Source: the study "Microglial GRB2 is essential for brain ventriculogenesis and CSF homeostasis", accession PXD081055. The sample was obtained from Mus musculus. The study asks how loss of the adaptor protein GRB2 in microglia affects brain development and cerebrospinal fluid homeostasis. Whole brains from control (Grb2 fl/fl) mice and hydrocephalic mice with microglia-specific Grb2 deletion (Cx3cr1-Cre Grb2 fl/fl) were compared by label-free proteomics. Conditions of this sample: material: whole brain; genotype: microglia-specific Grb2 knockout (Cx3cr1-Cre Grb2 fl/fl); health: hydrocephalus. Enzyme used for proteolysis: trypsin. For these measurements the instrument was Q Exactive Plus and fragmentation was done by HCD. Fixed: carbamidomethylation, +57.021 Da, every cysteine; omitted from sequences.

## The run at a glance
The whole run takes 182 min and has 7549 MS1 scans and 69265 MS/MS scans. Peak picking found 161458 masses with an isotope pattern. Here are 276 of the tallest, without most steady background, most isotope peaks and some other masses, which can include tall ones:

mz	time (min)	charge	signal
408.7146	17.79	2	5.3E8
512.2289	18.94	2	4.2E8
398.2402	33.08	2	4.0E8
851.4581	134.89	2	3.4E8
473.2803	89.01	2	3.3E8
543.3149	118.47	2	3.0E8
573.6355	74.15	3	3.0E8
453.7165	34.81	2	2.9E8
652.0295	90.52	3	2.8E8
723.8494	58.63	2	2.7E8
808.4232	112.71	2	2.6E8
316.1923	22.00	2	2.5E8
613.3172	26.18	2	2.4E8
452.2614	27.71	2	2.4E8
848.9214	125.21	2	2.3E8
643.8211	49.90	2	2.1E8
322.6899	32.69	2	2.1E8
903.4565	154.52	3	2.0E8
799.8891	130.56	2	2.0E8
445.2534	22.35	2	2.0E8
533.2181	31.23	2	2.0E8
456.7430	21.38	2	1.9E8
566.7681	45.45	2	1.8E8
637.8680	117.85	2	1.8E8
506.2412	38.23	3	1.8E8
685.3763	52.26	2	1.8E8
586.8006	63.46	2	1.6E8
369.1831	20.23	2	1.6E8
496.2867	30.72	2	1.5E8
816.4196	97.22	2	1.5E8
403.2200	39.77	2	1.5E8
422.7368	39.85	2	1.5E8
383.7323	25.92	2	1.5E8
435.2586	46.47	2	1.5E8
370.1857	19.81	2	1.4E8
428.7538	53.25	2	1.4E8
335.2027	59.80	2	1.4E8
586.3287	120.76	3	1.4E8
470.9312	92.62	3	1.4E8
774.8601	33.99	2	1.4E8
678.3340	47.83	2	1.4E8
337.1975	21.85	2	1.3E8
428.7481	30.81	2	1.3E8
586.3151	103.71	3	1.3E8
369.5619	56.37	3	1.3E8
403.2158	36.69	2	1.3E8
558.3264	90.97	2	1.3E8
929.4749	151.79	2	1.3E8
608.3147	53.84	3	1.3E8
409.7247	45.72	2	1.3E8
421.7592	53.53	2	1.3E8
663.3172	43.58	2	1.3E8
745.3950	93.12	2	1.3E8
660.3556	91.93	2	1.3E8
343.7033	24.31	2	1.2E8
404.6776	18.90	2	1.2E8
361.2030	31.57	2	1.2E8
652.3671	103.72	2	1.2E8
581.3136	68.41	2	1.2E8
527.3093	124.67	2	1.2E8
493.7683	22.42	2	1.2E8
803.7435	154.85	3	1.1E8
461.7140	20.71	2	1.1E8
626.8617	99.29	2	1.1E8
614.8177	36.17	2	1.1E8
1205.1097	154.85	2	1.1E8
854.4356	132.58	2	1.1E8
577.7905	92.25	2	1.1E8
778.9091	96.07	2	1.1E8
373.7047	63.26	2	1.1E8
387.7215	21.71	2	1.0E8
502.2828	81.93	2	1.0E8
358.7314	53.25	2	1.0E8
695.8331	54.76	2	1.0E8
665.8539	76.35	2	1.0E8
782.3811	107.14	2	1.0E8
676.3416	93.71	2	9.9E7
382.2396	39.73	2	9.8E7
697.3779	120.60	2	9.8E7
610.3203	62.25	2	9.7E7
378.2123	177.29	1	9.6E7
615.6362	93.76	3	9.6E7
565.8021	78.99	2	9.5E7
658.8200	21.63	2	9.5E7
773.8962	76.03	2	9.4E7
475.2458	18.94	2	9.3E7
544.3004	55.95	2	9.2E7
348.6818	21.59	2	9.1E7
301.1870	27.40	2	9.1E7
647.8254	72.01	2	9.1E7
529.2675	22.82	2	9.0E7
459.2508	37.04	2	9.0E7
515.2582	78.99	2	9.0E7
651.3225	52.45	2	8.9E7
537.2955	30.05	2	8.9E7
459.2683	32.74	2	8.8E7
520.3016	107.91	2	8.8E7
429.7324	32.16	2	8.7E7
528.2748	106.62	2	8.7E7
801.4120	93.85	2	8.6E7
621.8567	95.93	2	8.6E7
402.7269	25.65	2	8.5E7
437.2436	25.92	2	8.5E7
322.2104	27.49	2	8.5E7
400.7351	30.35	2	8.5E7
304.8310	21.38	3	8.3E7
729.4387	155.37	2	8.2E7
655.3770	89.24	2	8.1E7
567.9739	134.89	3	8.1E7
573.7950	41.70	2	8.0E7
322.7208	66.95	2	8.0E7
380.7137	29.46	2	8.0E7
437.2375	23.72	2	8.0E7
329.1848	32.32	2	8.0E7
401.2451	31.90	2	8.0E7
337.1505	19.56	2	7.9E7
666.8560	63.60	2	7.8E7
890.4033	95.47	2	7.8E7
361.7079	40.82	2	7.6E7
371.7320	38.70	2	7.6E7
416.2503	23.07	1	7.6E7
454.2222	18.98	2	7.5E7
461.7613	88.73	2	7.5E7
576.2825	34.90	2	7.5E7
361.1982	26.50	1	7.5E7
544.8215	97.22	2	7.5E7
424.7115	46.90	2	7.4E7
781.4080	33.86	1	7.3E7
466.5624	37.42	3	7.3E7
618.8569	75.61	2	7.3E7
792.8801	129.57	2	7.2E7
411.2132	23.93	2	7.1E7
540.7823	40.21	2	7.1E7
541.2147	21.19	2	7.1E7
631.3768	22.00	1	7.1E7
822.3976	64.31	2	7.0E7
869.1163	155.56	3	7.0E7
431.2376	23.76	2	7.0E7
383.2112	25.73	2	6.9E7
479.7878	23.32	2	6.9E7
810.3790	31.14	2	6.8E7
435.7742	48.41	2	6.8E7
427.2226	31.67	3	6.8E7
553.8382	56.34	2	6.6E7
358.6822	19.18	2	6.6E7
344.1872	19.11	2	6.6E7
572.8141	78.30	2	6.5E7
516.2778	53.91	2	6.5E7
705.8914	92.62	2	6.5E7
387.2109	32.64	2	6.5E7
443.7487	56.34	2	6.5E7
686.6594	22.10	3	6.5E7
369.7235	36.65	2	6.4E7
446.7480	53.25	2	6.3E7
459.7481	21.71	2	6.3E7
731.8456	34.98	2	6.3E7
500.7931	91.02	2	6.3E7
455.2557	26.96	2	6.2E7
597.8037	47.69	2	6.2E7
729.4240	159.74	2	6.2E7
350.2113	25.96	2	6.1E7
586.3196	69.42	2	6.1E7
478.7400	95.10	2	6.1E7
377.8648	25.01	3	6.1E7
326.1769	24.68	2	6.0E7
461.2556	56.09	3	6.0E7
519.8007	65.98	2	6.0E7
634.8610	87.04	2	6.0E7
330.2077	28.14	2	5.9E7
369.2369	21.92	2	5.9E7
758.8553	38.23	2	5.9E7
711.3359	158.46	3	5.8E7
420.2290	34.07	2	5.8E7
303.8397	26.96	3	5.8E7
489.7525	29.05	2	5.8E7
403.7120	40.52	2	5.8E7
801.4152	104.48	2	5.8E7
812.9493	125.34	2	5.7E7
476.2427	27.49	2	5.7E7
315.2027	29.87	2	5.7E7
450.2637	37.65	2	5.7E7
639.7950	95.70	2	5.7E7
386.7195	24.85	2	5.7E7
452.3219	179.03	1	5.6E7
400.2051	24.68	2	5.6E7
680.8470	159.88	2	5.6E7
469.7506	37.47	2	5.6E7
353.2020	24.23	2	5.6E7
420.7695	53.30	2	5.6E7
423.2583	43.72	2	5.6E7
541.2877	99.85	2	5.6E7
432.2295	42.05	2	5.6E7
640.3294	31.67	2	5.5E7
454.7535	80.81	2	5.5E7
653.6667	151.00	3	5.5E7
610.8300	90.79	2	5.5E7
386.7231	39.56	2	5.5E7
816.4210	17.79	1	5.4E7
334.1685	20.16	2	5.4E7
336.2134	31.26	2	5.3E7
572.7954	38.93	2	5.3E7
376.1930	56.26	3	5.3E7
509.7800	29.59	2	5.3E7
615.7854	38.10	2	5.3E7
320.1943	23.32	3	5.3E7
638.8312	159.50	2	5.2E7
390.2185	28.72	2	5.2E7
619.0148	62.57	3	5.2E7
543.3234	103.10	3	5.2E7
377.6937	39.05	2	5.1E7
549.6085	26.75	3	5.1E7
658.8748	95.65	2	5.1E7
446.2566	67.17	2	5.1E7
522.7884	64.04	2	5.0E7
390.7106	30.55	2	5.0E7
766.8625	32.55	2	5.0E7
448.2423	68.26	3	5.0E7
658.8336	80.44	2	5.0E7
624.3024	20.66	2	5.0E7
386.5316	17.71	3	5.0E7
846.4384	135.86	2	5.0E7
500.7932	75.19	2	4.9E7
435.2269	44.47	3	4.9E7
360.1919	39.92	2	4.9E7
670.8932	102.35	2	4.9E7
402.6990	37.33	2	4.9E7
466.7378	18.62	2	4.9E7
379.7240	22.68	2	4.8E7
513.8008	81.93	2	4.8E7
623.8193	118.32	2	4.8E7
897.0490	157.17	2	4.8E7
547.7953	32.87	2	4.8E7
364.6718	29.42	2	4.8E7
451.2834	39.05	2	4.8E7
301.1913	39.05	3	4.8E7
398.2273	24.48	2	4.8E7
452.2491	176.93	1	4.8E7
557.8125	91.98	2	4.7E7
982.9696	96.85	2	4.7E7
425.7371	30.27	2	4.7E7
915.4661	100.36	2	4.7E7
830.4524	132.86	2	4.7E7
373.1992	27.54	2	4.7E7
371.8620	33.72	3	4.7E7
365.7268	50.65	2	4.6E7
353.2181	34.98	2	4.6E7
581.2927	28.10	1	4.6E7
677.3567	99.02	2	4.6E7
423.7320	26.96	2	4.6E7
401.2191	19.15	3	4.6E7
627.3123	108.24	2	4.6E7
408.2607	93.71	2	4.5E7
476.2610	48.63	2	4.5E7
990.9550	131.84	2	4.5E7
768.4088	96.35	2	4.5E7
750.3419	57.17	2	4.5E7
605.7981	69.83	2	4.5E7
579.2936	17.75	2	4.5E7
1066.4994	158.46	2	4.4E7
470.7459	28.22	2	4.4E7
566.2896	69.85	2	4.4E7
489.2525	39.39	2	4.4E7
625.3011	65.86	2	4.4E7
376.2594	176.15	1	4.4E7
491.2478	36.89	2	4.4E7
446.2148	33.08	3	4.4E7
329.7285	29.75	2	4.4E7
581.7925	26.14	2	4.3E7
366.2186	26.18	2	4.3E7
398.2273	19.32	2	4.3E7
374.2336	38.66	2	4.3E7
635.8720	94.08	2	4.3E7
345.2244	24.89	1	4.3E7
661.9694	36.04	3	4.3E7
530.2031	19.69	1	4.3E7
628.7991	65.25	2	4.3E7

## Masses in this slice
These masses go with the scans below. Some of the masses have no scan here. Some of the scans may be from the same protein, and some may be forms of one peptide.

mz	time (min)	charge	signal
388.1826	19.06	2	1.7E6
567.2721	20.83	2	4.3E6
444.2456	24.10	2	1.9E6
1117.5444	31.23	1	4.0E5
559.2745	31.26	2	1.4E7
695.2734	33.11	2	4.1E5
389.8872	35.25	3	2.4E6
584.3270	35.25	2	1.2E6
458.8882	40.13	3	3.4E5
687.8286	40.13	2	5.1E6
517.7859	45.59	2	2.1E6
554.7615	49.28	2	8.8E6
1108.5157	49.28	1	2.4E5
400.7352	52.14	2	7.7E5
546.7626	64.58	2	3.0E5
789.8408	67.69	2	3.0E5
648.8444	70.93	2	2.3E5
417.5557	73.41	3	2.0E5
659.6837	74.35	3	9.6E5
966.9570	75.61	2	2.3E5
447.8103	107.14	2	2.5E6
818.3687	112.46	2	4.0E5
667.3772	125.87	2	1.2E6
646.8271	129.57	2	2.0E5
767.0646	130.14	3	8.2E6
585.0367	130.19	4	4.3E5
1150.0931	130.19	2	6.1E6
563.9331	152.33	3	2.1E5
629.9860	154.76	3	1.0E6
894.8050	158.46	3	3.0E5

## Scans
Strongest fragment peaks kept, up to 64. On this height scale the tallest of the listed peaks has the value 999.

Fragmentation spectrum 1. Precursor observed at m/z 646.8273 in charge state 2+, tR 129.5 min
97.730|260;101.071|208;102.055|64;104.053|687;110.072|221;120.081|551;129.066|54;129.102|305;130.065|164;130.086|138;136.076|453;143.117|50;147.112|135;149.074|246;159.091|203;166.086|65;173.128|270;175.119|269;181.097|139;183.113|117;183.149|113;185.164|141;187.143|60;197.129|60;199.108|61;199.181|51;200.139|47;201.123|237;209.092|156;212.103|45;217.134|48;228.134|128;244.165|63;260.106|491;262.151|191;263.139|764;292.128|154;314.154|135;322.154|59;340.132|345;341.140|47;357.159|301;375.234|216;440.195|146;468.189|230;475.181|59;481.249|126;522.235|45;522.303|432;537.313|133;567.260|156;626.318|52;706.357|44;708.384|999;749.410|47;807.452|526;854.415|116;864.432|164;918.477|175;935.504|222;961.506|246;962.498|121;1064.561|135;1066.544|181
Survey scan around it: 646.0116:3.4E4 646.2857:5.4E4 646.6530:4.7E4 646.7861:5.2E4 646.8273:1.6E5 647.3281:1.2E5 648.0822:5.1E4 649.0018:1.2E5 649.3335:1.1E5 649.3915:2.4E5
ID: EPMQVWFLSR
Conf.: 0.99
Alternatives: none
From: Guanylate cyclase soluble subunit beta-1 (Gucy1b1, O54865)
Marked peaks: 101.071 (imm(Q)) | 102.055 (a1) | 104.053 (imm(M)) | 120.081 (imm(F)) | 159.091 (imm(W)) | 173.128 (int(LS-CO)) | 175.119 (y1) | 183.113 (int(LS-H2O)) | 199.108 (a2) | 200.139 (int(QV-CO)) | 201.123 (int(LS)) | 209.092 (b2-H2O) | 228.134 (int(QV)) | 260.106 (int(MQ)) | 262.151 (y2) | 340.132 (b3-H2O) | 357.159 (int(PMQ)) | 375.234 (y3) | 468.189 (b4-H2O) | 522.303 (y4) | 567.260 (b5-H2O) | 708.384 (y5) | 807.452 (y6) | 918.477 (y7-NH3) | 935.504 (y7) | 1066.544 (y8)

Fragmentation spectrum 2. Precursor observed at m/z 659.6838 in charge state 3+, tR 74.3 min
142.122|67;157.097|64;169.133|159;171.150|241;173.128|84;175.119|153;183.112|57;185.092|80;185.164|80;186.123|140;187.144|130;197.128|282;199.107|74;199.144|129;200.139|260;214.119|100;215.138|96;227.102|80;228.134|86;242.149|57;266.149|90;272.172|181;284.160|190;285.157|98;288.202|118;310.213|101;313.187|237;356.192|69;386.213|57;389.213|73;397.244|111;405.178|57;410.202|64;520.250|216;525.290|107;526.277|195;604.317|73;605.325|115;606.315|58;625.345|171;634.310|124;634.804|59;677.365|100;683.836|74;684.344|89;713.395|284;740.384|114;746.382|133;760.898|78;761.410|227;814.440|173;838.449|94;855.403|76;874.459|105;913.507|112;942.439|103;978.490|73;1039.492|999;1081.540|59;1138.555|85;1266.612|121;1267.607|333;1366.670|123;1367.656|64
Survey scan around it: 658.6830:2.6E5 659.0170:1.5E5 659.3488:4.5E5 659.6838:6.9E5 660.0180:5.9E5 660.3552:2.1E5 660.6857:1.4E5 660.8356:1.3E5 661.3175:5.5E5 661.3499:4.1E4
ID: ITSPVLVGEENNVVHNQK
Conf.: 0.99
Alternatives: none
From: Rho guanine nucleotide exchange factor 12 (Arhgef12, Q8R4H2)
Marked peaks: 187.144 (a2) | 197.128 (b2-H2O) | 215.138 (b2) | 284.160 (b3-H2O) | 310.213 (int(PVL)) | 313.187 (int(NVV)) | 389.213 (y3) | 397.244 (int(SPVL)) | 526.277 (y4) | 625.345 (y5) | 634.310 (y11++) | 683.836 (y12++) | 684.344 (y12++ isotope) | 740.384 (y13++) | 838.449 (y7) | 1081.540 (y9) | 1267.607 (y11) | 1366.670 (y12)

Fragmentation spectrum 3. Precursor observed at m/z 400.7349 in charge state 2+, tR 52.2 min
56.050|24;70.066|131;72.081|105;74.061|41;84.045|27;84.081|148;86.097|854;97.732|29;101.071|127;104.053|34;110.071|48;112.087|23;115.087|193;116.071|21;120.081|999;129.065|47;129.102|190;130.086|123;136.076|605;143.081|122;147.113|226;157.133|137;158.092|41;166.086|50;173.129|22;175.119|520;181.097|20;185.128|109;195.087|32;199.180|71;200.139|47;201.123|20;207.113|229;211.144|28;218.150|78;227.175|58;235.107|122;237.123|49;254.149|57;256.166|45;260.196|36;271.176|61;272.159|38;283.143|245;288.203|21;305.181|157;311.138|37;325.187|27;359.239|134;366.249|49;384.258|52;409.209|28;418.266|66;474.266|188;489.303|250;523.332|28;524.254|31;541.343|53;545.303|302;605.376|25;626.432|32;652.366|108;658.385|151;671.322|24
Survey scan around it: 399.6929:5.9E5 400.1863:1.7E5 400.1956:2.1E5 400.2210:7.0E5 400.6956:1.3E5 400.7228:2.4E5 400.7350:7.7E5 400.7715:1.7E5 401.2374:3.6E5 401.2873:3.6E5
ID: AALADALR
Conf.: 0.99
Alternatives: none
From: Isoform 3 of Echinoderm microtubule-associated protein-like 2 (Eml2, Q7TNG5-3)
Marked peaks: 86.097 (imm(L/I)) | 112.087 (imm(R-NH3)) | 115.087 (a2) | 143.081 (b2) | 158.092 (y1-NH3) | 175.119 (y1) | 256.166 (b3) | 271.176 (y2-NH3) | 288.203 (y2) | 359.239 (y3) | 474.266 (y4) | 545.303 (y5) | 658.385 (y6)
Likely interfering peptide: FYALSAK (2+, m/z 400.22): 147.113 (y1) | 218.150 (y2) | 305.181 (y3) | 311.138 (b2) | 418.266 (y4) | 489.303 (y5) | 652.366 (y6)

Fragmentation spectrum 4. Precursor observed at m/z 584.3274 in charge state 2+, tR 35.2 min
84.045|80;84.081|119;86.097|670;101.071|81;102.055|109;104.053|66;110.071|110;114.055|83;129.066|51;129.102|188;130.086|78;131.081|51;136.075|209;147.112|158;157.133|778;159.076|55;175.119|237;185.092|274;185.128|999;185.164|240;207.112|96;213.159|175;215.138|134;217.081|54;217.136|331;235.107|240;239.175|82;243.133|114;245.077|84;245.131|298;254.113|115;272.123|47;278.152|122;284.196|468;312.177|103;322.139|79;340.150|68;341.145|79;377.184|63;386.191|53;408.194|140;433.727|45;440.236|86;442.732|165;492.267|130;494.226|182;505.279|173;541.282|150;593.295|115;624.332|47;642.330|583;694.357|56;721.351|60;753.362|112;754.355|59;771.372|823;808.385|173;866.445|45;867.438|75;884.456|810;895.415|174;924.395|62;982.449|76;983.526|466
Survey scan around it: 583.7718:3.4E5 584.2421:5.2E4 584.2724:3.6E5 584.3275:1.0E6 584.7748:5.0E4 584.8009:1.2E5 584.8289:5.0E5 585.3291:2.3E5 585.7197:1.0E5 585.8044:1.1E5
ID: AIVLETTQHR
Conf.: 0.99
Alternatives: none
From: Fractalkine (Cx3cl1, O35188)
Marked peaks: 84.045 (imm(E-H2O)) | 86.097 (imm(L/I)) | 101.071 (imm(Q)) | 102.055 (imm(E)) | 110.071 (imm(H)) | 157.133 (a2) | 175.119 (y1) | 185.128 (b2) | 185.164 (int(IV-CO)) | 213.159 (int(IV)) | 215.138 (int(LE-CO)) | 243.133 (int(LE)) | 284.196 (b3) | 312.177 (y2) | 377.184 (y6-H2O++) | 386.191 (y6++) | 433.727 (y7-H2O++) | 440.236 (y3) | 442.732 (y7++) | 492.267 (y8++) | 541.282 (y4) | 642.330 (y5) | 753.362 (y6-H2O) | 771.372 (y6) | 866.445 (y7-H2O) | 867.438 (y7-NH3) | 884.456 (y7) | 983.526 (y8)

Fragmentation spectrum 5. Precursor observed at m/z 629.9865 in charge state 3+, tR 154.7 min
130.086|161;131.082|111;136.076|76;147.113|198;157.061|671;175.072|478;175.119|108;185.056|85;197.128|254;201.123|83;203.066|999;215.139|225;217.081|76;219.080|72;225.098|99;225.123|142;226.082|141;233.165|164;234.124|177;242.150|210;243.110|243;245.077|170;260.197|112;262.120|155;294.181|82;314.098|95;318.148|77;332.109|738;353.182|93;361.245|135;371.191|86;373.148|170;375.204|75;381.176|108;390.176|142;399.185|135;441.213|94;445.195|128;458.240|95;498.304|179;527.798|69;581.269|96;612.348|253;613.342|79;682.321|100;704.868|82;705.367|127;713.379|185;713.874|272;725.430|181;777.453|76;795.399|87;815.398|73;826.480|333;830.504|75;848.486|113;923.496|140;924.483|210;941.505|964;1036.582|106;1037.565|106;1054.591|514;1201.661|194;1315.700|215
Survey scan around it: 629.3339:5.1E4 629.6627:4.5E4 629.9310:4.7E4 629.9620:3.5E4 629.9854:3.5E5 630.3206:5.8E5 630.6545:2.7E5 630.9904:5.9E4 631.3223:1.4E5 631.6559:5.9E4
ID: SDEIQNFIDTLNHTLK
Conf.: 0.99
Alternatives: none
From: FSD1-like protein (Fsd1l, Q8BYN5)
Marked peaks: 130.086 (y1-NH3) | 147.113 (y1) | 175.072 (a2) | 185.056 (b2-H2O) | 197.128 (int(TL-H2O)) | 203.066 (b2) | 215.139 (int(TL)) | 217.081 (int(DT)) | 234.124 (int(NF-CO)) | 242.150 (int(IQ)) | 243.110 (int(QN)) | 245.077 (int(DE)) | 260.197 (y2) | 262.120 (int(NF)) | 314.098 (b3-H2O) | 332.109 (b3) | 353.182 (int(EIQ-H2O)) | 361.245 (y3) | 371.191 (int(EIQ)) | 375.204 (int(NFI)) | 390.176 (int(QNF)) | 445.195 (b4) | 498.304 (y4) | 527.798 (y9++) | 612.348 (y5) | 713.379 (y12-H2O++) | 713.874 (y12-NH3++) | 725.430 (y6) | 826.480 (y7) | 923.496 (y8-H2O) | 924.483 (y8-NH3) | 941.505 (y8) | 1036.582 (y9-H2O) | 1037.565 (y9-NH3) | 1054.591 (y9) | 1201.661 (y10) | 1315.700 (y11)

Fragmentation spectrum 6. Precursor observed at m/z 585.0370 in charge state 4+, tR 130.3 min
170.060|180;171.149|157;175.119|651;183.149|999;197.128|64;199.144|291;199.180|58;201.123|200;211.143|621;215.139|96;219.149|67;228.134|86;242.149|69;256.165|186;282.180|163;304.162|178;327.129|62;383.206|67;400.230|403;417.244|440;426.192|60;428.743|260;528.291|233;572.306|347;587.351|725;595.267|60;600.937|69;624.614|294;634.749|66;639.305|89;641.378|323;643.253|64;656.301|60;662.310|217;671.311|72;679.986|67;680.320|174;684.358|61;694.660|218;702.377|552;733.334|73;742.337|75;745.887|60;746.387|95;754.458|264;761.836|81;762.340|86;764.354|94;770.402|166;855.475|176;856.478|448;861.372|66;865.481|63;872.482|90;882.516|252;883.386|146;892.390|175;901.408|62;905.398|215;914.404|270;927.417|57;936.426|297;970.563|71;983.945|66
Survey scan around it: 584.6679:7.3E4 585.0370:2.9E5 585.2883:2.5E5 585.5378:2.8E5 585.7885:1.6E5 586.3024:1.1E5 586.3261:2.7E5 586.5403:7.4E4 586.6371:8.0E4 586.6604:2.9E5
ID: GVVPLAGTDGETTTQGLDGLLER + a calcium ion in place of two protons (+37.947 Da) (site open)
Conf.: 0.40
Alternatives: anything else (0.60)
From: Fructose-bisphosphate aldolase C (Aldoc, P05063), if the peptide is right
Marked peaks: 175.119 (y1) | 242.149 (int(LAG)) | 256.165 (b3) | 282.180 (int(PLA)) | 304.162 (y2) | 417.244 (y3) | 587.351 (y5) | 702.377 (y6) | 764.354 (y14++) | 872.482 (y8) | 892.390 (y17-NH3++) | 927.417 (y18-H2O++) | 936.426 (y18++) | 983.945 (y19-H2O++)

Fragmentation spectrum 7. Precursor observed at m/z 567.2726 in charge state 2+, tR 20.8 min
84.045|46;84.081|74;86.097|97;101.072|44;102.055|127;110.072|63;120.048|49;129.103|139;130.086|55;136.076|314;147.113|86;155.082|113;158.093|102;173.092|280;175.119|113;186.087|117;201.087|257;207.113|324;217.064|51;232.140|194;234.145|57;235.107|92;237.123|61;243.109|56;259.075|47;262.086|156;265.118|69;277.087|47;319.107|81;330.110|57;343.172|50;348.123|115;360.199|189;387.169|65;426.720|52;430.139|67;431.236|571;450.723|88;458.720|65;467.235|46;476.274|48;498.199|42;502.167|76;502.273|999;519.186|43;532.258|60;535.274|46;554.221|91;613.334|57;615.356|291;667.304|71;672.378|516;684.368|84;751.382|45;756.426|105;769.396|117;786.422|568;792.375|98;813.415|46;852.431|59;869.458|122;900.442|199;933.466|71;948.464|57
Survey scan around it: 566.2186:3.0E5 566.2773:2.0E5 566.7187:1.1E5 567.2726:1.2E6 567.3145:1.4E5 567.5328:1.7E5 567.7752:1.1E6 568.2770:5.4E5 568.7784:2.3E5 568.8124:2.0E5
ID: AEM(ox)NGLAAQGR
Conf.: 0.99
Alternatives: none
From: Fructose-bisphosphate aldolase C (Aldoc, P05063)
Marked peaks: 84.045 (imm(E-H2O)) | 86.097 (imm(L/I)) | 101.072 (imm(Q)) | 102.055 (imm(E)) | 158.093 (y1-NH3) | 173.092 (a2) | 175.119 (y1) | 186.087 (int(QG)) | 201.087 (b2) | 232.140 (y2) | 259.075 (int(EM(ox)-H2O)) | 262.086 (int(M(ox)N)) | 277.087 (int(EM(ox))) | 319.107 (int(M(ox)NG)) | 330.110 (b3-H2O) | 343.172 (y3-NH3) | 348.123 (b3) | 360.199 (y3) | 431.236 (y4) | 458.720 (y9-NH3++) | 467.235 (y9++) | 502.273 (y5) | 519.186 (b5) | 535.274 (prec-CH4SO++) | 615.356 (y6) | 672.378 (y7) | 769.396 (y8-NH3) | 786.422 (y8) | 869.458 (y9-CH4SO) | 933.466 (y9)

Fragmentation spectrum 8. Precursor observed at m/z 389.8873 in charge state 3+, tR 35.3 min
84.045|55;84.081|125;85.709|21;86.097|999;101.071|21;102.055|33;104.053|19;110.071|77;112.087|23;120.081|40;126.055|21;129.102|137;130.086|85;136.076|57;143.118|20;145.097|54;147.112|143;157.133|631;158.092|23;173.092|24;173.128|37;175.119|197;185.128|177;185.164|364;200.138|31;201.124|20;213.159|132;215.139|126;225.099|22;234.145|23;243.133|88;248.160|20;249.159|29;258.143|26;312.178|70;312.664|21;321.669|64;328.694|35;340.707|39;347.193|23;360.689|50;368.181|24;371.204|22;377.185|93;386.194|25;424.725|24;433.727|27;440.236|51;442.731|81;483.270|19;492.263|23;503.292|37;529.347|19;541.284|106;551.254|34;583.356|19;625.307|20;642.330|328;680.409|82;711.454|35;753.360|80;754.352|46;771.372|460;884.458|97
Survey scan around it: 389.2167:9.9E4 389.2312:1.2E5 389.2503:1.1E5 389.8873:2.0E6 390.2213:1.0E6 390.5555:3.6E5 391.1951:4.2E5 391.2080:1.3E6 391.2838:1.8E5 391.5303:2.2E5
The same neutral mass as scan 4, in a different charge state and at about the same time. The peaks in common include that scan's y3, y4, y5, y6, y6++, y7, y7++ and y8++.
ID: AIVLETTQHR
Conf.: 0.99
Alternatives: none
From: Fractalkine (Cx3cl1, O35188)
Marked peaks: 84.045 (imm(E-H2O)) | 86.097 (imm(L/I)) | 101.071 (imm(Q)) | 102.055 (imm(E)) | 110.071 (imm(H)) | 112.087 (imm(R-NH3)) | 157.133 (a2) | 158.092 (y1-NH3) | 175.119 (y1) | 185.128 (b2) | 185.164 (int(IV-CO)) | 213.159 (int(IV)) | 215.139 (int(LE-CO)) | 243.133 (int(LE)) | 312.178 (y2) | 312.664 (y5-H2O++) | 321.669 (y5++) | 377.185 (y6-H2O++) | 386.194 (y6++) | 433.727 (y7-H2O++) | 440.236 (y3) | 442.731 (y7++) | 492.263 (y8++) | 541.284 (y4) | 625.307 (y5-NH3) | 642.330 (y5) | 753.360 (y6-H2O) | 754.352 (y6-NH3) | 771.372 (y6) | 884.458 (y7)

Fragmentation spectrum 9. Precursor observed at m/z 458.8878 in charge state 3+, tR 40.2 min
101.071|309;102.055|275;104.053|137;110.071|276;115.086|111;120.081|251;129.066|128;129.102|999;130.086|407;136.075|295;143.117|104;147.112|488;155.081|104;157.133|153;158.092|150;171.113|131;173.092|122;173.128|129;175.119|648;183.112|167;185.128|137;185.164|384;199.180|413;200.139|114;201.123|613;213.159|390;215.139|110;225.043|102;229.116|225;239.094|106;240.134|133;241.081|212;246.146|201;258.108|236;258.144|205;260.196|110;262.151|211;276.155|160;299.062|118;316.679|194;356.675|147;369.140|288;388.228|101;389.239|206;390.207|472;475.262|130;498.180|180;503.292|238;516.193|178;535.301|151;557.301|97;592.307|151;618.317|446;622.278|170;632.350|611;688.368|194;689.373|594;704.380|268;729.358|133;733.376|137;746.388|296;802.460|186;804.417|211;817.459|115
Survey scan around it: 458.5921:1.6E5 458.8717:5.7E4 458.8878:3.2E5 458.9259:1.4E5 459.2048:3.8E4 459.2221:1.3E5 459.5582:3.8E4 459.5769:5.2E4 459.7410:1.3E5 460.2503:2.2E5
ID: EEQELQDIQSR
Conf.: 0.99
Alternatives: none
From: Neuronal membrane glycoprotein M6-b (Gpm6b, P35803)
Marked peaks: 101.071 (imm(Q)) | 102.055 (a1) | 158.092 (y1-NH3) | 175.119 (y1) | 241.081 (b2-H2O) | 262.151 (y2) | 369.140 (b3-H2O) | 390.207 (y3) | 498.180 (b4-H2O) | 503.292 (y4) | 516.193 (b4) | 618.317 (y5) | 729.358 (y6-NH3) | 746.388 (y6)
Likely interfering peptide: KANDKLDTVLEK (3+, m/z 458.59): 147.112 (y1) | 200.139 (b2) | 276.155 (y2) | 389.239 (y3) | 557.301 (b5) | 704.380 (y6) | 817.459 (y7)

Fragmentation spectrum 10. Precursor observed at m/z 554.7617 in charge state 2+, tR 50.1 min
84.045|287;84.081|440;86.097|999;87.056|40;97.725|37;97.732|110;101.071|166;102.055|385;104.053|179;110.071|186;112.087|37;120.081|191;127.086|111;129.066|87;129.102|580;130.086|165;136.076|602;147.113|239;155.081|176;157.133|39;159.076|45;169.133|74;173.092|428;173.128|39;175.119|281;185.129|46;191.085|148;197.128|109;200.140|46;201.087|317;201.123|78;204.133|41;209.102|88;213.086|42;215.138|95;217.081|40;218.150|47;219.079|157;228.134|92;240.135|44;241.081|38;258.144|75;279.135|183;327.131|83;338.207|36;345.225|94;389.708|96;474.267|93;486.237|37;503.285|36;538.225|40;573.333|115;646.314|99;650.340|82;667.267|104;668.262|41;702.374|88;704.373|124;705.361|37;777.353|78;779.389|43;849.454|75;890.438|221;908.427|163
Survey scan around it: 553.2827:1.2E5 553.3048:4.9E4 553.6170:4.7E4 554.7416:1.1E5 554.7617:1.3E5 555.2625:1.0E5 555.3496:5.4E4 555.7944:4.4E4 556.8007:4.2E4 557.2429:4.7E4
ID: M(ox)AGEMVEGLR
Conf.: 0.90
Alternatives: AEEEFNIEK (0.10)
Different peptides fit this precursor.
From: Fractalkine (Cx3cl1, O35188)
Marked peaks, taking the likeliest candidate: 84.045 (imm(E-H2O)) | 86.097 (imm(L/I)) | 102.055 (imm(E)) | 104.053 (imm(M)) | 112.087 (imm(R-NH3)) | 155.081 (b2-CH4SO) | 175.119 (y1) | 191.085 (a2) | 219.079 (b2) | 345.225 (y3) | 474.267 (y4) | 573.333 (y5) | 704.373 (y6) | 890.438 (y8)

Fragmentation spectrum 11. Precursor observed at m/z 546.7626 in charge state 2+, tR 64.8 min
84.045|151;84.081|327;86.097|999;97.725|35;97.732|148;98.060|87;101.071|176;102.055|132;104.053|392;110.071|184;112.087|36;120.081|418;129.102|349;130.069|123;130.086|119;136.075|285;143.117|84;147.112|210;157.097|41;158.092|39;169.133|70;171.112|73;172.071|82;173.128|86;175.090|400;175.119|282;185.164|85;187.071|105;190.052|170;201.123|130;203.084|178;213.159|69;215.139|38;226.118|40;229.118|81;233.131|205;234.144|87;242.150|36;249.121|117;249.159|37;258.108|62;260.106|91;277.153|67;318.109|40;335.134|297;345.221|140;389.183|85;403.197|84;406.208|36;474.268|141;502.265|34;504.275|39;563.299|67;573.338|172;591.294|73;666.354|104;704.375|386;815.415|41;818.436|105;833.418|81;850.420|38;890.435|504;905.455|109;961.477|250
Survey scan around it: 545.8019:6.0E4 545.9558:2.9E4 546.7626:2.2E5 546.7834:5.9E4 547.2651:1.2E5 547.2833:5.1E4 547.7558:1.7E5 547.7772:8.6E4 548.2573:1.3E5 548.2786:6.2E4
Compared with scan 10, this peptide measures about 16.00 Da lighter. Shared peaks include scan 10's y1, y3, y4, y5, y6 and y8. Moved by the same mass: scan 10's b2 to 203.084.
ID: MAGEMVEGLR
Conf.: 0.99
Alternatives: none
From: Fractalkine (Cx3cl1, O35188)
Marked peaks: 84.045 (imm(E-H2O)) | 86.097 (imm(L/I)) | 102.055 (imm(E)) | 104.053 (imm(M)) | 112.087 (imm(R-NH3)) | 143.117 (int(GL-CO)) | 158.092 (y1-NH3) | 171.112 (int(GL)) | 175.090 (a2) | 175.119 (y1) | 187.071 (int(GE)) | 201.123 (int(VE-CO)) | 203.084 (b2) | 229.118 (int(VE)) | 258.108 (int(AGE)) | 260.106 (b3) | 318.109 (int(GEM)) | 345.221 (y3) | 474.268 (y4) | 573.338 (y5) | 704.375 (y6) | 815.415 (y7-H2O) | 833.418 (y7) | 890.435 (y8) | 961.477 (y9)

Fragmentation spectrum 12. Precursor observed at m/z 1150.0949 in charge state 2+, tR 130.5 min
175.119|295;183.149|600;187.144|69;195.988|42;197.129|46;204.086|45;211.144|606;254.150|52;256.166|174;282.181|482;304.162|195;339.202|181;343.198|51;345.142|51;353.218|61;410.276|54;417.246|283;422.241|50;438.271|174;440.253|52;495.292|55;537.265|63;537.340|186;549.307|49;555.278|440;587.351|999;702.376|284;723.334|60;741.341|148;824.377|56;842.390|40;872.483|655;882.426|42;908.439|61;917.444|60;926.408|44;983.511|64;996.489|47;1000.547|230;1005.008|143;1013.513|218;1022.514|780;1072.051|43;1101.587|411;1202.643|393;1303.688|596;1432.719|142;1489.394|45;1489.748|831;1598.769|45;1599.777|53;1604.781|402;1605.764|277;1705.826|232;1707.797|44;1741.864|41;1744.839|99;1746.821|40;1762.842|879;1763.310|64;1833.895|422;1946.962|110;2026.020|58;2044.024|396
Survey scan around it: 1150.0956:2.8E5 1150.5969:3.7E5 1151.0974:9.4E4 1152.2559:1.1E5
ID: GVVPLAGTDGETTTQGLDGLLER
Conf.: 0.99
Alternatives: none
From: Fructose-bisphosphate aldolase C (Aldoc, P05063)
Marked peaks: 175.119 (y1) | 183.149 (int(PL-CO)) | 197.129 (int(VP)) | 211.144 (int(PL)) | 256.166 (b3) | 282.181 (int(PLA)) | 304.162 (y2) | 339.202 (int(PLAG)) | 343.198 (int(LAGT)) | 345.142 (int(AGTD)) | 353.218 (b4) | 417.246 (y3) | 440.253 (int(PLAGT)) | 537.340 (b6) | 555.278 (int(PLAGTD)) | 587.351 (y5) | 702.376 (y6) | 872.483 (y8) | 908.439 (y18-H2O++) | 917.444 (y18++) | 983.511 (y9-NH3) | 996.489 (b11) | 1000.547 (y9) | 1013.513 (y20-H2O++) | 1022.514 (y20++) | 1072.051 (y21++) | 1101.587 (y10) | 1202.643 (y11) | 1303.688 (y12) | 1432.719 (y13) | 1489.748 (y14) | 1604.781 (y15) | 1705.826 (y16) | 1744.839 (y17-H2O) | 1762.842 (y17) | 1833.895 (y18) | 1946.962 (y19) | 2026.020 (y20-H2O) | 2044.024 (y20)

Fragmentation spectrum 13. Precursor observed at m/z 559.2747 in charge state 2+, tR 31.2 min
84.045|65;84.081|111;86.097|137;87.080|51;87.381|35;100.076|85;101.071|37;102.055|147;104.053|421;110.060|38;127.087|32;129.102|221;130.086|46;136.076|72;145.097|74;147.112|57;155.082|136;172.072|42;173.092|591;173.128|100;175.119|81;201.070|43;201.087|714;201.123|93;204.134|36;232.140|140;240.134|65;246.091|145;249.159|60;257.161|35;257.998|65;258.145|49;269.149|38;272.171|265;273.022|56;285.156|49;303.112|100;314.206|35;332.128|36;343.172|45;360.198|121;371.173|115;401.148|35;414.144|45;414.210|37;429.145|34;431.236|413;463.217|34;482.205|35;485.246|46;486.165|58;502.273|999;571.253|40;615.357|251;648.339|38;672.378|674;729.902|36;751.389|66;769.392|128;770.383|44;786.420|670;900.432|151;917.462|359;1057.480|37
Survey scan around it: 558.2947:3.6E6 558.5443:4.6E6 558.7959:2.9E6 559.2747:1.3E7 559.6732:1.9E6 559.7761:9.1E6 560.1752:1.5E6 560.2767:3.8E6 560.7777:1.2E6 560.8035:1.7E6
Compared with scan 7, this peptide measures about 16.00 Da lighter. Shared peaks include that scan's y1, y2, y3, y4, y5, y6, y7 and y8. Moved by the same mass: scan 7's b3 to 332.128, y9 to 917.462.
ID: AEMNGLAAQGR
Conf.: 0.99
Alternatives: none
From: Fructose-bisphosphate aldolase C (Aldoc, P05063)
Marked peaks: 84.045 (imm(E-H2O)) | 86.097 (imm(L/I)) | 101.071 (imm(Q)) | 102.055 (imm(E)) | 104.053 (imm(M)) | 172.072 (int(NG)) | 173.092 (a2) | 175.119 (y1) | 201.087 (b2) | 232.140 (y2) | 246.091 (int(MN)) | 285.156 (int(NGL)) | 303.112 (int(MNG)) | 332.128 (b3) | 343.172 (y3-NH3) | 360.198 (y3) | 414.210 (y4-NH3) | 429.145 (b4-NH3) | 431.236 (y4) | 485.246 (y5-NH3) | 486.165 (b5-NH3) | 502.273 (y5) | 615.357 (y6) | 672.378 (y7) | 769.392 (y8-NH3) | 786.420 (y8) | 900.432 (y9-NH3) | 917.462 (y9)

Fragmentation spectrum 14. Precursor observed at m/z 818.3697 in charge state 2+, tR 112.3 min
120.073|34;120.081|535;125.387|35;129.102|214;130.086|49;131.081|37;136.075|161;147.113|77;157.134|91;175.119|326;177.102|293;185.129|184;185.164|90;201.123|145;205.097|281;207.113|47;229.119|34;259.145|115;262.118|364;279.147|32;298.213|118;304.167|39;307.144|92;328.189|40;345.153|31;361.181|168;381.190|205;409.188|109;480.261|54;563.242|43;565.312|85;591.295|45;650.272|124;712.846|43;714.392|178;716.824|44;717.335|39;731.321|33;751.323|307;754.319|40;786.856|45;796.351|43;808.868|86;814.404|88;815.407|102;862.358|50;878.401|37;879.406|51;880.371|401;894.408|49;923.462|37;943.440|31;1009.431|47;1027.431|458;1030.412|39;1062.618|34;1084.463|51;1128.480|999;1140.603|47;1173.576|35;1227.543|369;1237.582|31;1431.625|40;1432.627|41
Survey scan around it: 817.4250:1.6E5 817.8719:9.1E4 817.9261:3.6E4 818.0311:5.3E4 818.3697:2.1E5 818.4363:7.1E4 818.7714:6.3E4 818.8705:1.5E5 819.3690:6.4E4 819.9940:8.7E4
ID: GFGFVTFETSSDADR
Conf.: 0.99
Alternatives: none
From: RNA binding protein fox-1 homolog 3 (Rbfox3, Q8BIF2)
Marked peaks: 120.081 (imm(F)) | 175.119 (y1) | 177.102 (a2) | 201.123 (int(VT)) | 205.097 (b2) | 262.118 (b3) | 304.167 (int(GFV)) | 361.181 (y3) | 381.190 (a4) | 409.188 (b4) | 563.242 (y5) | 591.295 (b6-H2O) | 650.272 (y6) | 751.323 (y7) | 862.358 (y8-H2O) | 880.371 (y8) | 1009.431 (y9-H2O) | 1027.431 (y9) | 1128.480 (y10) | 1227.543 (y11) | 1431.625 (y13) | 1432.627 (y13 isotope)

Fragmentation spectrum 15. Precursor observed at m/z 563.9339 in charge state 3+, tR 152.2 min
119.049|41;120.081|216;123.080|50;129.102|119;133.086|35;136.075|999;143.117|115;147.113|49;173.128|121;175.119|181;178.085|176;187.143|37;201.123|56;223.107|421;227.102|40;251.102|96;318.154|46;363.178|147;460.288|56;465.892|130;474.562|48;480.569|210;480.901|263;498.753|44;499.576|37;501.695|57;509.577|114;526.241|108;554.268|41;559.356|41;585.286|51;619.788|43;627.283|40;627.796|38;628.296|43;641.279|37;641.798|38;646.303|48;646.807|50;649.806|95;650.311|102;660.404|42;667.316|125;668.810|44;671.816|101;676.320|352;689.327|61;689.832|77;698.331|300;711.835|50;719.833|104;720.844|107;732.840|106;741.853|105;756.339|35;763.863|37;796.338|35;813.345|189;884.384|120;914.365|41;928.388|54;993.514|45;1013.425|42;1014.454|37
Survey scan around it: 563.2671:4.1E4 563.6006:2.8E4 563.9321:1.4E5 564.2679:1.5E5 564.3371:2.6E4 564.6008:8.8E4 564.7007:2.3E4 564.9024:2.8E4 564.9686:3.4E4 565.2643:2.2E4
ID: YSPEEIAMATVTALR + a calcium ion in place of two protons (+37.947 Da) (site open)
Conf.: 0.70
Alternatives: anything else (0.30)
From: Fructose-bisphosphate aldolase C (Aldoc, P05063), if the peptide is right
Marked peaks: 136.075 (imm(Y)) | 175.119 (y1) | 223.107 (a2) | 251.102 (b2) | 460.288 (y4) | 480.569 (y13+++) | 480.901 (y13+++ isotope) | 509.577 (y14+++) | 559.356 (y5) | 660.404 (y6) | 671.816 (y12++) | 711.835 (y13-NH3++) | 763.863 (y14++)

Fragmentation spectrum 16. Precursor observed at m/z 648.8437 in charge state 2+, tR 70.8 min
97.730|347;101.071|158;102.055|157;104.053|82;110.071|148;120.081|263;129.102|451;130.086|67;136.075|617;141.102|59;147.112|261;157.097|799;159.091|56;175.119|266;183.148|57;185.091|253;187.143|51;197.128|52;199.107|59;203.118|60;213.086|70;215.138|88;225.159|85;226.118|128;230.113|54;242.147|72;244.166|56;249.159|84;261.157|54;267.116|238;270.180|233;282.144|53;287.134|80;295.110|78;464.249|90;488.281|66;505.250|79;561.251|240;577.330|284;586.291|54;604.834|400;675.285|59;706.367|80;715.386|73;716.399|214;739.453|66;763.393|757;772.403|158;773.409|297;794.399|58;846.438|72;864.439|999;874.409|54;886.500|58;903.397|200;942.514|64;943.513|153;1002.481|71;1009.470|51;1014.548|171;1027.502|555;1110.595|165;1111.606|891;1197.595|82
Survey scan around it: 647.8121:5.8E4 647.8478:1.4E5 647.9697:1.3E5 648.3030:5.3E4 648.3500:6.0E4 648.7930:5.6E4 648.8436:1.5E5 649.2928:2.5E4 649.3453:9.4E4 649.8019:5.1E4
ID: VGLYTGEISTTR
Conf.: 0.99
Alternatives: none
From: MKIAA0345 protein (Pcdha3, Q6ZQD4) (or a close relative)
Marked peaks: 102.055 (imm(E)) | 129.102 (a2) | 136.075 (imm(Y)) | 157.097 (b2) | 175.119 (y1) | 270.180 (b3) | 464.249 (y4) | 505.250 (y9-H2O++) | 577.330 (y5) | 706.367 (y6) | 763.393 (y7) | 864.439 (y8) | 1027.502 (y9)

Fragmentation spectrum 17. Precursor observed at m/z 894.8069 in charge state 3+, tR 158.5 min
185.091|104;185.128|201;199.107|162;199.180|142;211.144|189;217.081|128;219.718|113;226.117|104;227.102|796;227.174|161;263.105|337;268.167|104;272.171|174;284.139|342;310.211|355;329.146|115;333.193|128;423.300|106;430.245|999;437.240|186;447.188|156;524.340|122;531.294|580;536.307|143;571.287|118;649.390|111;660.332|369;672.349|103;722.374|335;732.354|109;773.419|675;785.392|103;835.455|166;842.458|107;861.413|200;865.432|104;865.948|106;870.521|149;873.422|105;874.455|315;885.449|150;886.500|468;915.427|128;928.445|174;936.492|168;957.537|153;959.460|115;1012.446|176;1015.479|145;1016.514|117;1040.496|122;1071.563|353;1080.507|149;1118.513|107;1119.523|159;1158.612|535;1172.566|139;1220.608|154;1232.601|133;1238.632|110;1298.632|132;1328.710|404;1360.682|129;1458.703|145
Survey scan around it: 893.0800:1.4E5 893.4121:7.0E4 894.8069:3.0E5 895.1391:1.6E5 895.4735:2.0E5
ID: GEPEPIVLTPGTYGLSNALLETPWK
Conf.: 0.99
Alternatives: none
From: Transport and Golgi organization 2 homolog (Tango2, P54797)
Marked peaks: 185.128 (int(AL)) | 199.107 (int(TP)) | 199.180 (int(LL-CO)) | 211.144 (int(PI)) | 227.102 (int(EP)) | 227.174 (int(LL)) | 284.139 (int(PW)) | 310.211 (int(PIV)) | 333.193 (y2) | 430.245 (y3) | 437.240 (int(PEPI)) | 524.340 (int(PIVLT)) | 531.294 (y4) | 536.307 (int(PEPIV)) | 571.287 (y10-NH3++) | 649.390 (int(PEPIVL)) | 660.332 (y5) | 722.374 (b7) | 773.419 (y6) | 835.455 (b8) | 865.432 (y16-NH3++) | 886.500 (y7) | 936.492 (b9) | 957.537 (y8) | 1071.563 (y9) | 1158.612 (y10) | 1328.710 (y12)

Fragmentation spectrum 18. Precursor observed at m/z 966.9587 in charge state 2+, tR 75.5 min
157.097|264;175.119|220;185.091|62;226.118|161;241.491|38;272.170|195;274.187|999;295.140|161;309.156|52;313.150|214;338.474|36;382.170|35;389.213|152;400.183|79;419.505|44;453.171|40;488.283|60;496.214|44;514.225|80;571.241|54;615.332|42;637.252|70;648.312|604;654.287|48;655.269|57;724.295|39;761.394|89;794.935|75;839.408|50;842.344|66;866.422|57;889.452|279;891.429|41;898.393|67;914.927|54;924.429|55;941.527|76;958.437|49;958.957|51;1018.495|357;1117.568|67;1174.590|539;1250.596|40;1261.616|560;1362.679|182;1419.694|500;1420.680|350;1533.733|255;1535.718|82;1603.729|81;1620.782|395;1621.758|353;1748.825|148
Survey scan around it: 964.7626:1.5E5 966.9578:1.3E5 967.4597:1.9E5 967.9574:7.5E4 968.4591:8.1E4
ID: SPQSNGTSGVEQICVDVR
Conf.: 0.99
Alternatives: none
From: Neuronal membrane glycoprotein M6-b (Gpm6b, P35803)
Marked peaks: 157.097 (a2) | 175.119 (y1) | 185.091 (b2) | 226.118 (int(PQ)) | 274.187 (y2) | 295.140 (b3-H2O) | 313.150 (b3) | 382.170 (b4-H2O) | 389.213 (y3) | 400.183 (b4) | 488.283 (y4) | 496.214 (b5-H2O) | 514.225 (b5) | 571.241 (b6) | 648.312 (y5) | 654.287 (b7-H2O) | 655.269 (b7-NH3) | 761.394 (y6) | 889.452 (y7) | 898.393 (b10-NH3) | 914.927 (y17-NH3++) | 958.437 (prec-NH3++) | 1018.495 (y8) | 1117.568 (y9) | 1174.590 (y10) | 1261.616 (y11) | 1362.679 (y12) | 1419.694 (y13) | 1533.733 (y14) | 1603.729 (y15-NH3) | 1620.782 (y15) | 1748.825 (y16)

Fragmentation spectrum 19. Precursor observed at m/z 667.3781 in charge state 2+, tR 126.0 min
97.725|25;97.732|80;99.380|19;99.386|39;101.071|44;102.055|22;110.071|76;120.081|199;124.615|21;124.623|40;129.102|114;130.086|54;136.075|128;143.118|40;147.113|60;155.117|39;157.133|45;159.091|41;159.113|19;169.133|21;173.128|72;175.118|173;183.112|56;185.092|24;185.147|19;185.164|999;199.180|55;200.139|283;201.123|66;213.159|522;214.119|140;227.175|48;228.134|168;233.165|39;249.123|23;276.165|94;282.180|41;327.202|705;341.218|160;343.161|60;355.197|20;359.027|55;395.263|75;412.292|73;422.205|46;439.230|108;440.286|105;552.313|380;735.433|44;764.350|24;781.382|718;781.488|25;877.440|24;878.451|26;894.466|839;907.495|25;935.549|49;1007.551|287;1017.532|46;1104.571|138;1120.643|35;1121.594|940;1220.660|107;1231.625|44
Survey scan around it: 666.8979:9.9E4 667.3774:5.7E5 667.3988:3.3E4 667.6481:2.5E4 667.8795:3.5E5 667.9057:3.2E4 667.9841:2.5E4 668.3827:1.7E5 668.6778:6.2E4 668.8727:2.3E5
ID: IVNLLNDLYTR
Conf.: 0.99
Alternatives: none
From: Guanylate cyclase soluble subunit beta-1 (Gucy1b1, O54865)
Marked peaks: 136.075 (imm(Y)) | 175.118 (y1) | 185.164 (a2) | 199.180 (int(LL-CO)) | 200.139 (int(NL-CO)) | 213.159 (b2) | 214.119 (int(VN)) | 227.175 (int(LL)) | 228.134 (int(NL)) | 276.165 (y2) | 327.202 (b3) | 341.218 (int(NLL)) | 343.161 (int(LND)) | 412.292 (a4) | 422.205 (y3-NH3) | 439.230 (y3) | 440.286 (b4) | 552.313 (y4) | 764.350 (y6-NH3) | 781.382 (y6) | 877.440 (y7-NH3) | 878.451 (y7-NH3 isotope) | 894.466 (y7) | 1007.551 (y8) | 1104.571 (y9-NH3) | 1121.594 (y9) | 1220.660 (y10)

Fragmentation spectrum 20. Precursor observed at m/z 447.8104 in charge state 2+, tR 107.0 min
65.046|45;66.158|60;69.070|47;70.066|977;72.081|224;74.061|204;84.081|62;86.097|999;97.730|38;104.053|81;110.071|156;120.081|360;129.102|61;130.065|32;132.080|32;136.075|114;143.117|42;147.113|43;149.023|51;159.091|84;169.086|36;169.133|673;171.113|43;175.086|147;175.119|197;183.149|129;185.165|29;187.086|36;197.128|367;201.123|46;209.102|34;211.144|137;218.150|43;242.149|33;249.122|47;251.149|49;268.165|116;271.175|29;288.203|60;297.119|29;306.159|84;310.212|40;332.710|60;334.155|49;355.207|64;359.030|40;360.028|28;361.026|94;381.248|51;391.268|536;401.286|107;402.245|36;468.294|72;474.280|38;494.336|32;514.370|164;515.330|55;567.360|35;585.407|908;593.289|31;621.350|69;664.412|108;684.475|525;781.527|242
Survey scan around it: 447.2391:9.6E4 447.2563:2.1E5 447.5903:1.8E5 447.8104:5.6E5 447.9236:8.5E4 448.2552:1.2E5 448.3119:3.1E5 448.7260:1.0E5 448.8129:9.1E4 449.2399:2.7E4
ID: IPVALLIR
Conf.: 0.99
Alternatives: none
From: Fractalkine (Cx3cl1, O35188)
Marked peaks: 70.066 (imm(P)) | 72.081 (imm(V)) | 86.097 (imm(L/I)) | 143.117 (int(VA-CO)) | 169.133 (int(PV-CO)) | 171.113 (int(VA)) | 175.119 (y1) | 183.149 (a2) | 197.128 (int(PV)) | 211.144 (b2) | 268.165 (int(PVA)) | 271.175 (y2-NH3) | 288.203 (y2) | 310.212 (b3) | 381.248 (b4) | 391.268 (y7++) | 401.286 (y3) | 494.336 (b5) | 514.370 (y4) | 585.407 (y5) | 684.475 (y6) | 781.527 (y7)
Likely interfering peptide: FWAGLTPVLHAK (3+, m/z 447.26): 147.113 (y1) | 218.150 (y2) | 334.155 (b2) | 355.207 (y3) | 468.294 (y4) | 567.360 (y5) | 664.412 (y6)

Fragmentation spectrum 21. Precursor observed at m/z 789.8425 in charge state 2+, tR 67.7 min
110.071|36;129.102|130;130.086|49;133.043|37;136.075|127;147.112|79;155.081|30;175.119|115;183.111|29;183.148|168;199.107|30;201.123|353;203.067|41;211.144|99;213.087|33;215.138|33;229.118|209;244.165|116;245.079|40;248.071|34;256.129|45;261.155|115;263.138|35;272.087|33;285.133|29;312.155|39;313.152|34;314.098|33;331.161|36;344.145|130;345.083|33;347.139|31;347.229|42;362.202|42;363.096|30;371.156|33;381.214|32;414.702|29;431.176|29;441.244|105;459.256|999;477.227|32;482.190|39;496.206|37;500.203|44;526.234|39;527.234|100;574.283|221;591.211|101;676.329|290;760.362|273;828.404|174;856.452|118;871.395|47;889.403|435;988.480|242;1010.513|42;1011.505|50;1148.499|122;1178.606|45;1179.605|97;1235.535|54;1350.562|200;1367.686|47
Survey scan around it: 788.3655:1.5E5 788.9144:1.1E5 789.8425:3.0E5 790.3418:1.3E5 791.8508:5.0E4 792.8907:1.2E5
ID: VEDSCVEWDPTGGK
Conf.: 0.99
Alternatives: none
From: FSD1-like protein (Fsd1l, Q8BYN5)
Marked peaks: 129.102 (y1-H2O) | 130.086 (y1-NH3) | 133.043 (imm(C(cam))) | 147.112 (y1) | 199.107 (int(PT)) | 201.123 (a2) | 203.067 (int(DS)) | 213.087 (int(DP)) | 229.118 (b2) | 245.079 (int(ED)) | 248.071 (int(SC)) | 256.129 (int(PTG)) | 261.155 (y3) | 313.152 (int(PTGG)) | 344.145 (b3) | 345.083 (int(DSC-H2O)) | 347.139 (int(SCV)) | 362.202 (y4) | 363.096 (int(DSC)) | 371.156 (int(DPTG)) | 431.176 (b4) | 441.244 (y5-H2O) | 459.256 (y5) | 574.283 (y6) | 591.211 (b5) | 760.362 (y7) | 871.395 (y8-H2O) | 889.403 (y8) | 988.480 (y9) | 1148.499 (y10) | 1235.535 (y11) | 1350.562 (y12)

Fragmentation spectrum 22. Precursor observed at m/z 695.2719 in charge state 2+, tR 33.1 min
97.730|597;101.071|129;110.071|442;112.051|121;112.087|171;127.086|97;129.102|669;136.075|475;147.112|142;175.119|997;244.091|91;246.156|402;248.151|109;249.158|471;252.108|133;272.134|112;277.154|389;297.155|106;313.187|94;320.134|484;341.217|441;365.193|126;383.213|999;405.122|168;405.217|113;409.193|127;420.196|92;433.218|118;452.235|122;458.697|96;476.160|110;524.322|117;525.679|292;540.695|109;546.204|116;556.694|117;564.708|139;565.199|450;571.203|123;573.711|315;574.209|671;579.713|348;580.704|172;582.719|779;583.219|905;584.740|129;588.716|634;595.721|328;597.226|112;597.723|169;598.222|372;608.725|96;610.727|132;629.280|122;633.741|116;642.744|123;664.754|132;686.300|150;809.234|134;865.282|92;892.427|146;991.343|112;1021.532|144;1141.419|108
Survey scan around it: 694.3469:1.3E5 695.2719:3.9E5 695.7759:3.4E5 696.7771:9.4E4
ID: no confident match

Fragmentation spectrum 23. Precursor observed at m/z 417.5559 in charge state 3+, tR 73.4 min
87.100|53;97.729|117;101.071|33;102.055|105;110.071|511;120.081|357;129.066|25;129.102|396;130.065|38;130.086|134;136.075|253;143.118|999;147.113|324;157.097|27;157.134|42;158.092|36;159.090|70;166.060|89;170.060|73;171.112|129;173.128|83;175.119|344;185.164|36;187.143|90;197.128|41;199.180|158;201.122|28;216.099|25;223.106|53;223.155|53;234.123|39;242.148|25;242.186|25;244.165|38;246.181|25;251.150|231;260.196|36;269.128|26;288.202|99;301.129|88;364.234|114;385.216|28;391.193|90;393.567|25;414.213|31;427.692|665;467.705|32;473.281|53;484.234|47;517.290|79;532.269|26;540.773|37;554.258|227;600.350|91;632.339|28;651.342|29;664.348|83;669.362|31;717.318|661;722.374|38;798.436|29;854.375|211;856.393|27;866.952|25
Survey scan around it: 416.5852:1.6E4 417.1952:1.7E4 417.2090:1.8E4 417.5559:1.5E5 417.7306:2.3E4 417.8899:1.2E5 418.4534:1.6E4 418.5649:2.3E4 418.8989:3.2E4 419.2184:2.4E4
ID: GLILHYYSER
Conf.: 0.99
Alternatives: none
From: Guanylate cyclase soluble subunit beta-1 (Gucy1b1, O54865)
Marked peaks: 102.055 (imm(E)) | 110.071 (imm(H)) | 136.075 (imm(Y)) | 143.118 (a2) | 158.092 (y1-NH3) | 171.112 (b2) | 175.119 (y1) | 223.155 (int(LH-CO)) | 251.150 (int(LH)) | 301.129 (int(HY)) | 364.234 (int(ILH)) | 391.193 (y3) | 414.213 (int(LHY)) | 427.692 (y6++) | 484.234 (y7++) | 540.773 (y8++) | 554.258 (y4) | 717.318 (y5) | 854.375 (y6)

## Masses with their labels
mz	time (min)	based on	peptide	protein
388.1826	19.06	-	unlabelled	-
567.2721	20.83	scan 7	AEM(ox)NGLAAQGR	Aldoc
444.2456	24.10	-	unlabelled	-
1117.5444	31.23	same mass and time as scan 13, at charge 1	AEMNGLAAQGR	Aldoc
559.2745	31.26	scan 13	AEMNGLAAQGR	Aldoc
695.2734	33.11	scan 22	unlabelled	-
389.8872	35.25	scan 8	AIVLETTQHR	Cx3cl1
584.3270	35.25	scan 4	AIVLETTQHR	Cx3cl1
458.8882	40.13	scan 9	EEQELQDIQSR	Gpm6b
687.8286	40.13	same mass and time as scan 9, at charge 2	EEQELQDIQSR	Gpm6b
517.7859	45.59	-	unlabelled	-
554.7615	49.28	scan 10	M(ox)AGEMVEGLR	Cx3cl1
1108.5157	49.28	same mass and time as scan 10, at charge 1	M(ox)AGEMVEGLR	Cx3cl1
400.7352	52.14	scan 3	AALADALR	Eml2
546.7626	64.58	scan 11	MAGEMVEGLR	Cx3cl1
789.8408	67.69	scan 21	VEDSCVEWDPTGGK	Fsd1l
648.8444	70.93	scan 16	VGLYTGEISTTR	Pcdha3 (or a close relative)
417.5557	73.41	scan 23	GLILHYYSER	Gucy1b1
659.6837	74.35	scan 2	ITSPVLVGEENNVVHNQK	Arhgef12
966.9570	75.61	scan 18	SPQSNGTSGVEQICVDVR	Gpm6b
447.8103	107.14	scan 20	IPVALLIR	Cx3cl1
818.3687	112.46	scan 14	GFGFVTFETSSDADR	Rbfox3
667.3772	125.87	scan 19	IVNLLNDLYTR	Gucy1b1
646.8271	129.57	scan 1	EPMQVWFLSR	Gucy1b1
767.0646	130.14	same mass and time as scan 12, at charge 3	GVVPLAGTDGETTTQGLDGLLER	Aldoc
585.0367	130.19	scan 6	GVVPLAGTDGETTTQGLDGLLER + a calcium ion in place of two protons (+37.947 Da) (site open) (only a guess)	Aldoc, if the peptide is right
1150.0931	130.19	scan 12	GVVPLAGTDGETTTQGLDGLLER	Aldoc
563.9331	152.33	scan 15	YSPEEIAMATVTALR and a calcium ion in place of two protons (+37.947 Da), position not fixed by the fragments (uncertain)	Aldoc, if the peptide is right
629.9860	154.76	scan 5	SDEIQNFIDTLNHTLK	Fsd1l
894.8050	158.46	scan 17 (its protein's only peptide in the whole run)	GEPEPIVLTPGTYGLSNALLETPWK	Tango2 (rests on one peptide)

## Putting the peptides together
- Scans 1, 19 and 23: 3 peptides of Guanylate cyclase soluble subunit beta-1 (Gucy1b1, O54865). These scans cover residues 130-139, 446-456 and 597-606 of its 620 residues.
- Scans 4, 8, 10, 11 and 20: 3 peptides of Fractalkine (Cx3cl1, O35188). These scans cover residues 43-50, 62-71 and 370-379 of its 395 residues.
- Scans 5 and 21: 2 peptides of FSD1-like protein (Fsd1l, Q8BYN5). These scans cover residues 19-34 and 283-296 of its 507 residues.
- Scans 7, 12 and 13: 2 peptides of Fructose-bisphosphate aldolase C (Aldoc, P05063). These scans cover residues 112-134 and 332-342 of its 363 residues. Scans 6 and 15 may belong here too.
- Scans 9 and 18: 2 peptides of Neuronal membrane glycoprotein M6-b (Gpm6b, P35803). These scans cover residues 213-230 and 309-319 of its 328 residues.